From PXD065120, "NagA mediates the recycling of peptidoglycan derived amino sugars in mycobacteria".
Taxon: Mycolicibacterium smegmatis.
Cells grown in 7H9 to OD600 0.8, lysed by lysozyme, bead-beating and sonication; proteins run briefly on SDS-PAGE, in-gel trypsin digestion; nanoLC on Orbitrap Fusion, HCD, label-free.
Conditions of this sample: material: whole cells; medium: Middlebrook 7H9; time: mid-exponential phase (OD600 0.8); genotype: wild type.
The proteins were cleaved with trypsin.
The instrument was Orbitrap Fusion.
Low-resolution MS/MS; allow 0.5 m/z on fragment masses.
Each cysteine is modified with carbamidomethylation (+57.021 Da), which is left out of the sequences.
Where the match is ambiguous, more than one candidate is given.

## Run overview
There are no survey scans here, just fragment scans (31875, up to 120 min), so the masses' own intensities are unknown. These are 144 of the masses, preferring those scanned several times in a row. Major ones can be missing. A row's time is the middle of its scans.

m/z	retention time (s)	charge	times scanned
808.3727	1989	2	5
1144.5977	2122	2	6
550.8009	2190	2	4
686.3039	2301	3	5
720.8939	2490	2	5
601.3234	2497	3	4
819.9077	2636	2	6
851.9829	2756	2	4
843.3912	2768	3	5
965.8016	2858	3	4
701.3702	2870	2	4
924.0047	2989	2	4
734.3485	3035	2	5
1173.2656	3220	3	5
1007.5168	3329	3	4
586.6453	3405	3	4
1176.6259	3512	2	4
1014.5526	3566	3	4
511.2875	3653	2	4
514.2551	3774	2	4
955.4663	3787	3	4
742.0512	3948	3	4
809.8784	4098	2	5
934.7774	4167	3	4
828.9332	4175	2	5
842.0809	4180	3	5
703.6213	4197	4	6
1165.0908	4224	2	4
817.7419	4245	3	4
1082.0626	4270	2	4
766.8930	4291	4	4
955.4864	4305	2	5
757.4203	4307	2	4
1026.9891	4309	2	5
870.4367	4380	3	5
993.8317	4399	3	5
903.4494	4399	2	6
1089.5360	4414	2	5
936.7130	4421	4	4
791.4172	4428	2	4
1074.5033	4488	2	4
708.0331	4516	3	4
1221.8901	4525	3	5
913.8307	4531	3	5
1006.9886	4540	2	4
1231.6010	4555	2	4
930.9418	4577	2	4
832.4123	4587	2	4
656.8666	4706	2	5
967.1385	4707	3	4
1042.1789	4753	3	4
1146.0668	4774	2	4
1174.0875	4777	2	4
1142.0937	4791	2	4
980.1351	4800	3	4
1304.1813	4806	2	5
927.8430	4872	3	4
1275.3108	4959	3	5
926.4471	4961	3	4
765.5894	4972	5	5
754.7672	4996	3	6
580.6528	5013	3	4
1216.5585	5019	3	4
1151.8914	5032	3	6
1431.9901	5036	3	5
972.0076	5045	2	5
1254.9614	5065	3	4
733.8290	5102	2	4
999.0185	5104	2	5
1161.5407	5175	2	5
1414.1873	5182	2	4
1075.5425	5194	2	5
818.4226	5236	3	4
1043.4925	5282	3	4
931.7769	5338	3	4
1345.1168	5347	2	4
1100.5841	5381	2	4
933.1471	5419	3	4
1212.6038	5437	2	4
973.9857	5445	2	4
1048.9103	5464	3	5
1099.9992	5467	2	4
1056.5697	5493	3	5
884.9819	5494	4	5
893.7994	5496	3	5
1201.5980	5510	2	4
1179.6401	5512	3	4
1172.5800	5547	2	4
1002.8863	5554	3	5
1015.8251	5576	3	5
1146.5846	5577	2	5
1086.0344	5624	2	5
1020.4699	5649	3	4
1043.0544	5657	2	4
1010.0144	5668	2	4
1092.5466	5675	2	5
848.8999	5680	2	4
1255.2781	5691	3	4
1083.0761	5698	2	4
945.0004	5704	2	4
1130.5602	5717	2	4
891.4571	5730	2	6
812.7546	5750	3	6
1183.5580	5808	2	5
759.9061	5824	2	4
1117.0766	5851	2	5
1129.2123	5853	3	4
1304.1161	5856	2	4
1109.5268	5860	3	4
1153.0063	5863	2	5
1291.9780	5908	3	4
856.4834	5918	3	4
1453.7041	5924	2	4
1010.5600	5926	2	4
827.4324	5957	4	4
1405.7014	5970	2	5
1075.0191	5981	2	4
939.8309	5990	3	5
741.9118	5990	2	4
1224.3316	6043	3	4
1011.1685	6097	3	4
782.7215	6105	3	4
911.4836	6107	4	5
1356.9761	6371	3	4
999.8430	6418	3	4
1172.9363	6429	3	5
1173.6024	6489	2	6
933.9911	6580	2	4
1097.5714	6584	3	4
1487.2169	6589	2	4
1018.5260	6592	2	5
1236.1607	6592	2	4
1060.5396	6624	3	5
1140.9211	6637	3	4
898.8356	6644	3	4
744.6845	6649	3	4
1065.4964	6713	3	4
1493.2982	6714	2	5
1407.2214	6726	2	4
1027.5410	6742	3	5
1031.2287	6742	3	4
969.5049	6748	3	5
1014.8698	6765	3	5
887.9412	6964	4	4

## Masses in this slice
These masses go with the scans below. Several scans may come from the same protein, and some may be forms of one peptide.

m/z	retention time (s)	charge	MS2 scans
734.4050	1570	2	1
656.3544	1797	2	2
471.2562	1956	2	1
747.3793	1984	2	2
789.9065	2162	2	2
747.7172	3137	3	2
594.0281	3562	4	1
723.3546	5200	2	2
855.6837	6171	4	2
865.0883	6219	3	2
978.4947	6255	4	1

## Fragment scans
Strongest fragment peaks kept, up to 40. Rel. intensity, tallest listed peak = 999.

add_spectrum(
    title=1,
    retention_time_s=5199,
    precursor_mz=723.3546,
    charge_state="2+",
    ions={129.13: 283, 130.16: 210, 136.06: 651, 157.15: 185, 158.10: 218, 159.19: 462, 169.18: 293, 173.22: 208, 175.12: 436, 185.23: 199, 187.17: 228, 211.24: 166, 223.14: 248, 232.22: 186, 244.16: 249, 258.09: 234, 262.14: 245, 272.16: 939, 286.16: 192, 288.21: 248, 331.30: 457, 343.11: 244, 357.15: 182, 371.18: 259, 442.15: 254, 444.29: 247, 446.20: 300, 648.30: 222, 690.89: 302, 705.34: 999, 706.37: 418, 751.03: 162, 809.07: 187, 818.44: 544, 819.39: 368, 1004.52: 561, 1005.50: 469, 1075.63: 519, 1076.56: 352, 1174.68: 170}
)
Top candidate: DGVVAWLGSDDVGR (confidence 0.99)
Protein: Amidohydrolase 3 (MSMEI_3771, I7GCB4)
Annotated peaks: y7 705.34 | b3 272.16 | y9 1004.52 | y8 818.44 | y10 1075.63 | immonium W 159.19 | y3 331.30 | y1 175.12 | y7 iso1 706.37 | y8 iso1 819.39 | y10 iso1 1076.56 | y4 446.20 | b4 371.18 | b5 442.15 | a3 244.16 | y6 648.30 | y1-NH3 158.10 | b2 173.22 | y2 232.22 | y1-H2O 157.15 | y11 1174.68

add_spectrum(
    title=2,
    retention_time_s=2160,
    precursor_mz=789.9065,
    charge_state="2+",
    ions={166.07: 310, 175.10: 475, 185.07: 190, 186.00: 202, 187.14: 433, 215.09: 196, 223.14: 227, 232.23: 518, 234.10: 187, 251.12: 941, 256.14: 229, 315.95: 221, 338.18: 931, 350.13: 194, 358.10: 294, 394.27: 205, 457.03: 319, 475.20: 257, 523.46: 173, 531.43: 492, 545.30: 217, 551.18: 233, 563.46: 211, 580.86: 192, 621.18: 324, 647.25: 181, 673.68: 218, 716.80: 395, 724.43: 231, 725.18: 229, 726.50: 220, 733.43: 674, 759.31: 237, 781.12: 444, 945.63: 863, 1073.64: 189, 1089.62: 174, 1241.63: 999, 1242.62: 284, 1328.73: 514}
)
Top candidate: IHSPAQPDATAMAIR (confidence 0.99)
Protein: Amidohydrolase 3 (MSMEI_3771, I7GCB4)
Annotated peaks: y12 1241.63 | b2 251.12 | b3 338.18 | y9 945.63 | y7 733.43 | y13 1328.73 | y1 175.10 | prec-H2O²⁺ 781.12 | y12²⁺ 621.18 | y12 iso1 1242.62 | y14-H2O²⁺ 724.43 | a2 223.14 | b11²⁺ 545.30 | y10 1073.64 | b2-NH3 234.10 | b11 1089.62

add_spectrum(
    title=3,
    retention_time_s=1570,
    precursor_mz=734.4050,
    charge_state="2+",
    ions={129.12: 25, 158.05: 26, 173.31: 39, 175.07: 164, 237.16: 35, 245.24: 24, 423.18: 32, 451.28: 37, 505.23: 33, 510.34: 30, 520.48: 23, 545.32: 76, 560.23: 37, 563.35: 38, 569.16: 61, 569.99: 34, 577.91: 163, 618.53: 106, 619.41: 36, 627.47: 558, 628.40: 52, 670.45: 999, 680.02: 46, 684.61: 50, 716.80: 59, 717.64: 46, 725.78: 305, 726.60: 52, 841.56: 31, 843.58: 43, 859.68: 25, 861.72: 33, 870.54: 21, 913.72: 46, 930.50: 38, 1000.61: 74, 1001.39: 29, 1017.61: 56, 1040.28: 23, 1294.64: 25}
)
Top candidate: VDVHSAAATTALRR (confidence 0.99)
Protein: Amidohydrolase 3 (MSMEI_3771, I7GCB4)
Annotated peaks: y12²⁺ 627.47 | prec-H2O²⁺ 725.78 | y1 175.07 | y11²⁺ 577.91 | y12-H2O²⁺ 618.53 | y10-NH3 1000.61 | y10 1017.61 | y9 930.50 | b4 451.28 | a4 423.18 | y8-H2O 841.56 | a5 510.34 | y1-NH3 158.05

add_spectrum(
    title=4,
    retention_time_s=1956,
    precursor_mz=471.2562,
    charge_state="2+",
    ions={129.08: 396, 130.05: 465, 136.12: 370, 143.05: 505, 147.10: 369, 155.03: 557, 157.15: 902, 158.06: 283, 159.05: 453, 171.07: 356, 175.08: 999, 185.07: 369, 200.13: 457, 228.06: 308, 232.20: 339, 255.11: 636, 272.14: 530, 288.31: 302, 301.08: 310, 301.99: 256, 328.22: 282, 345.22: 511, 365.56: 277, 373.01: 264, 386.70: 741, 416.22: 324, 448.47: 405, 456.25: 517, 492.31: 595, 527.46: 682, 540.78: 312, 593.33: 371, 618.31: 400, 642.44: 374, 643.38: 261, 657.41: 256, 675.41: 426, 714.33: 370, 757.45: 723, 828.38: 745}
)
Top candidate: LADDAALPR (confidence 0.99)
Protein: Amidohydrolase 3 (MSMEI_3771, I7GCB4)
Annotated peaks: y1 175.08 | a2 157.15 | y8 828.38 | y7 757.45 | y5 527.46 | y2 or a3 272.14 | y4 456.25 | y6 642.44 | b2 185.07

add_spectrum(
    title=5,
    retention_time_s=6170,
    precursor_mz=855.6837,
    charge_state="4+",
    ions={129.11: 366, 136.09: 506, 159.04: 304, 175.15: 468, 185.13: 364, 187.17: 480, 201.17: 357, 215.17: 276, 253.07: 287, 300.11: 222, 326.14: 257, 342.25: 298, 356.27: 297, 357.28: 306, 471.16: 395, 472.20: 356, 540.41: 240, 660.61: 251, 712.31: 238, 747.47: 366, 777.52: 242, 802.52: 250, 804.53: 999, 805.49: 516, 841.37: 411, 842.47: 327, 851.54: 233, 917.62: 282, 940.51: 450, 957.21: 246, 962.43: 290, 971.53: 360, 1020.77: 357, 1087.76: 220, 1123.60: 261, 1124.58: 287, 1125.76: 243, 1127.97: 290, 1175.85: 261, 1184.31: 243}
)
Top candidate: AFHDAGIEVILDVVYNHTAEGNHLGPTINFR (confidence 0.90)
Protein: Glycogen debranching enzyme GlgX (glgX, A0QX62)
Annotated peaks: y7 804.53 | y7 iso1 805.49 | immonium Y 136.09 | y1 175.15 | b9 940.51 | b8 841.37 | b4 471.16 | y6 747.47 | y18²⁺ 1020.77 | b2-H2O 201.17 | b3 356.27 | y20²⁺ 1127.97 | y8 917.62 | y21²⁺ 1184.31 | b7 712.31 | prec-H2O⁴⁺ 851.54 | b6²⁺ 300.11

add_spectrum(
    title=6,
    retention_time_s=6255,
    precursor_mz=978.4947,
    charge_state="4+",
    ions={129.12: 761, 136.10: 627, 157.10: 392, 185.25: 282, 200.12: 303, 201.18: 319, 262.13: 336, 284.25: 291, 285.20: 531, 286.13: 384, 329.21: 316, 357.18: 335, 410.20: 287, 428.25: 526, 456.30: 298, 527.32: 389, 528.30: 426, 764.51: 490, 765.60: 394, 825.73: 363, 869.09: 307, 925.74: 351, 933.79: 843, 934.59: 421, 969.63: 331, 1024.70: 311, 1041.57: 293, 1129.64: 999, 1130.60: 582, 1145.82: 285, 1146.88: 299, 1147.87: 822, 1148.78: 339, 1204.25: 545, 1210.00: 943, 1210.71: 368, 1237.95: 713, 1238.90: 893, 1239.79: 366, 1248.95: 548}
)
Top candidate: AGGVRDGVSGTLTPGAPASYAIWDVEELEVSAPANAVQR (confidence 0.60); or another sequence or form (confidence 0.40)
Protein: Amidohydrolase 3 (MSMEI_3771, I7GCB4), if the peptide is right
Annotated peaks: y22²⁺ or y35³⁺ 1210.00 | b2 129.12 | immonium Y 136.10 | b4 285.20 | y1-H2O 157.10 | y4-NH3 456.30

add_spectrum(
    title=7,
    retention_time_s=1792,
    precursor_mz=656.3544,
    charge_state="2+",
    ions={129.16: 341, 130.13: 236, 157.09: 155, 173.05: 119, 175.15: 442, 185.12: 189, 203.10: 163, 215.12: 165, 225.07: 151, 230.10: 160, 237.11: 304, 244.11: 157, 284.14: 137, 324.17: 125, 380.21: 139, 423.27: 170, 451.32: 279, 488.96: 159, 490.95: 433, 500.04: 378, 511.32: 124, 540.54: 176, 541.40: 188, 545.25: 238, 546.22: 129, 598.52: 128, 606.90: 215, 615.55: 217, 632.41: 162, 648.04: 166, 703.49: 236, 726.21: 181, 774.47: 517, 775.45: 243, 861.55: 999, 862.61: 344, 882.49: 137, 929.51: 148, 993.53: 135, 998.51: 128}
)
Relative to scan 3, the neutral mass is about 156.10 Da lighter. The peaks in common include scan 3's b4 and y1. Shifted by that mass, divided by the ion's charge: scan 3's y9 to 774.47 (y8 here), y10 to 861.55 (y9 here), y11²⁺ to 500.04 (y10²⁺ here).
Top candidate: VDVHSAAATTALR (confidence 0.99)
Protein: Amidohydrolase 3 (MSMEI_3771, I7GCB4)
Annotated peaks: y9 861.55 | y8 774.47 | y1 175.15 | y10-H2O²⁺ 490.95 | y10²⁺ 500.04 | y9 iso1 862.61 | b4 451.32 | y8 iso1 775.45 | y7 703.49 | y12²⁺ 606.90 | a4 423.27 | b2 215.12 | y6 632.41 | y1-H2O 157.09 | y10 998.51

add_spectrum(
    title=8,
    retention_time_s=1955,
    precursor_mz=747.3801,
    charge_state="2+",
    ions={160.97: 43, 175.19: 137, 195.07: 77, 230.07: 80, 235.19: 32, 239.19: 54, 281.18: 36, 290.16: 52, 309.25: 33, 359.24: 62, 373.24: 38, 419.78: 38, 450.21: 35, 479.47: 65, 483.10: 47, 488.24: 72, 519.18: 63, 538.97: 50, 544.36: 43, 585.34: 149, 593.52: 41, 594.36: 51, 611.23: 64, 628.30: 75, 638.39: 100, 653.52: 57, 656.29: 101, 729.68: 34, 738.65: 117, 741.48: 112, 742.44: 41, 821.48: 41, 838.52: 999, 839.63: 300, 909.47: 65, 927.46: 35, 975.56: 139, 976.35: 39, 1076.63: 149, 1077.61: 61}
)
Top candidate: GMTQTHPGVPEALR (confidence 0.99)
Protein: Glycogen debranching enzyme GlgX (glgX, A0QX62)
Annotated peaks: y8 838.52 | y8 iso1 839.63 | y5 585.34 | y10 1076.63 | y9 975.56 | y1 175.19 | prec-H2O²⁺ 738.65 | y7 741.48 | b6 656.29 | b6-H2O 638.39 | a6 628.30 | b9 909.47 | b5 519.18 | y3 359.24 | y10 iso1 1077.61 | y12²⁺ 653.52 | b3 290.16 | y10²⁺ 538.97 | y8-NH3 821.48 | y7 iso1 742.44 | y8²⁺ 419.78

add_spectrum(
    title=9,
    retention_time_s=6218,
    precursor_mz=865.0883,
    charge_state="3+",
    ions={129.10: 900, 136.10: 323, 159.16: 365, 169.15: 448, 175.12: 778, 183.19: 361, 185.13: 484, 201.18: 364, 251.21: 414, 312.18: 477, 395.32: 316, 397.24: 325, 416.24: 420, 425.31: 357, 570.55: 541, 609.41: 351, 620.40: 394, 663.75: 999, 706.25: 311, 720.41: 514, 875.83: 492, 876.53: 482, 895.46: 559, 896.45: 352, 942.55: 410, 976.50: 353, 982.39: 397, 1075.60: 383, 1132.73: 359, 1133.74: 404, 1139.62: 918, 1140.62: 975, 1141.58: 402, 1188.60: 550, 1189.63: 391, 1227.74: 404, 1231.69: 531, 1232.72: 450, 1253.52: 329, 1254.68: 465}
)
Top candidate: VDSLGHTMTSVVINPFFQWGSDR (confidence 0.90)
Protein: Glycogen debranching enzyme GlgX (glgX, A0QX62)
Annotated peaks: y9 1139.62 | y1 175.12 | y7 895.46 | y9²⁺ 570.55 | b9 or y16²⁺ 942.55 | b12 1227.74 | y5 620.40 | immonium W 159.16 | y7 iso1 896.45 | b6 609.41 | y10 1253.52

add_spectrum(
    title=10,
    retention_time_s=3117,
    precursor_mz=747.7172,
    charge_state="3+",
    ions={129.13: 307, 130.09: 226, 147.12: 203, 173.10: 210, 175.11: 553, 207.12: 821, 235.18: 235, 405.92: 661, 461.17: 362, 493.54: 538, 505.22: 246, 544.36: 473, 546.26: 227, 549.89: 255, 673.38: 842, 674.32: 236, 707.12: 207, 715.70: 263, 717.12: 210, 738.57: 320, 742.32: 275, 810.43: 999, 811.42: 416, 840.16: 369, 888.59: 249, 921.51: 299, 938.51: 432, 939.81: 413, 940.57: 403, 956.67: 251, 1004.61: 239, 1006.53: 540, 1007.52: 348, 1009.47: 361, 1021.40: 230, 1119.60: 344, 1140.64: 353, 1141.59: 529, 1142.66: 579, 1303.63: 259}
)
Top candidate: SFQSLGRDDLLAQHELQQR (confidence 0.99)
Protein: Putative aminotransferase MSMEG_6286/MSMEI_6121 (MSMEG_6286, A0R5R7)
Annotated peaks: y6 810.43 | y5 673.38 | a2 207.12 | y6²⁺ 405.92 | y1 175.11 | b9 1006.53 | y4 544.36 | y7 938.51 | y16²⁺ 939.81 | y14²⁺ 840.16 | y8 1009.47 | b9 iso1 1007.52 | b10 1119.60 | y7-NH3 921.51 | b12 1303.63 | y8²⁺ 505.22 | y5 iso1 674.32 | b2 235.18 | b5-NH3 546.26

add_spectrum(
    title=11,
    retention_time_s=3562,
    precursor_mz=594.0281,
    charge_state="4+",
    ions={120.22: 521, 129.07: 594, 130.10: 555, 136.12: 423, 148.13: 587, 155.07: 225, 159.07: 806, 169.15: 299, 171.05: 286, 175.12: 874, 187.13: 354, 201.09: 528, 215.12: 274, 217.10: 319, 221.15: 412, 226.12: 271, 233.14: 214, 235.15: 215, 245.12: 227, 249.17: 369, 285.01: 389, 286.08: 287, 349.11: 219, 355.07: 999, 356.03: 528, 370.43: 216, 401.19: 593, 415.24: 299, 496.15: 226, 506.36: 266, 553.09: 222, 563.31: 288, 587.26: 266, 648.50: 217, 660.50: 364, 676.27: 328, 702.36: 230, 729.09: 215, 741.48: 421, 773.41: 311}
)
Top candidate: RHPDGLVWGHGWDESGWPER (confidence 0.90)
Protein: Amidohydrolase 3 (MSMEI_3771, I7GCB4)
Annotated peaks: y1 175.12 | immonium W 159.07 | a1 129.07 | y3 401.19 | b6 676.27 | b5 563.31 | y4 587.26 | b4 506.36

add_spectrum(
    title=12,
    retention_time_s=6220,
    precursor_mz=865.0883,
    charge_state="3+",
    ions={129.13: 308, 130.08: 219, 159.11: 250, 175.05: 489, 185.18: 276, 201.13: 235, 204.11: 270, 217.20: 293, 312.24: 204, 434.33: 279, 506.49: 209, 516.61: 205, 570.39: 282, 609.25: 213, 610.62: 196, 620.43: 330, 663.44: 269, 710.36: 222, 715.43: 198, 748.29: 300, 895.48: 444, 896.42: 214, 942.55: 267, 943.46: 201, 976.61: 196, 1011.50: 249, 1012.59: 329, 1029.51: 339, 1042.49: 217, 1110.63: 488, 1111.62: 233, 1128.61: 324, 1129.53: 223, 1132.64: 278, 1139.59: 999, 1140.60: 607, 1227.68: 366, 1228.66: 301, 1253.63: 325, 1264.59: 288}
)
The same precursor as scan 9 and at about the same time. The peaks in common include scan 9's b6, b12, y1, y5, y7, y9, y9²⁺ and y10.
Top candidate: VDSLGHTMTSVVINPFFQWGSDR (confidence 0.99)
Protein: Glycogen debranching enzyme GlgX (glgX, A0QX62)
Annotated peaks: y9 1139.59 | y9 iso1 1140.60 | y1 175.05 | b11-H2O 1110.63 | y7 895.48 | b12 1227.68 | b10 1029.51 | y5 620.43 | y10 1253.63 | b11 1128.61 | b12 iso1 1228.66 | y6 748.29 | y9²⁺ 570.39 | y4 434.33 | b9 or y16²⁺ 942.55 | immonium W 159.11 | b10-H2O 1011.50 | b11-H2O iso1 1111.62 | b11 iso1 1129.53 | b7 710.36 | y8 1042.49 | y7 iso1 896.42 | b6 609.25 | b10-H2O²⁺ 506.49

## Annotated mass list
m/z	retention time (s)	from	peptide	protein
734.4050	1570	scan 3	VDVHSAAATTALRR	Amidohydrolase 3 (I7GCB4)
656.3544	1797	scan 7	VDVHSAAATTALR	Amidohydrolase 3 (I7GCB4)
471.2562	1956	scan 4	LADDAALPR	Amidohydrolase 3 (I7GCB4)
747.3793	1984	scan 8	GMTQTHPGVPEALR	glgX
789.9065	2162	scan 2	IHSPAQPDATAMAIR	Amidohydrolase 3 (I7GCB4)
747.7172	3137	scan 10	SFQSLGRDDLLAQHELQQR	MSMEG_6286
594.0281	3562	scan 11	RHPDGLVWGHGWDESGWPER	Amidohydrolase 3 (I7GCB4)
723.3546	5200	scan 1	DGVVAWLGSDDVGR	Amidohydrolase 3 (I7GCB4)
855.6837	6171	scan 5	AFHDAGIEVILDVVYNHTAEGNHLGPTINFR	glgX
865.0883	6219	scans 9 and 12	VDSLGHTMTSVVINPFFQWGSDR	glgX
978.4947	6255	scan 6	AGGVRDGVSGTLTPGAPASYAIWDVEELEVSAPANAVQR (uncertain)	Amidohydrolase 3 (I7GCB4), if the peptide is right

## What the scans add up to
- Scans 1, 2, 3, 4, 7 and 11: 6 peptides of Amidohydrolase 3 (MSMEI_3771, I7GCB4). These scans cover residues 10-38, 96-115, 137-150 and 509-517 of its 530 residues. Scan 6 may belong here too.
- Scans 5, 8, 9 and 12: 3 peptides of Glycogen debranching enzyme GlgX (glgX, A0QX62). These scans cover residues 139-161, 179-192 and 271-301 of its 718 residues.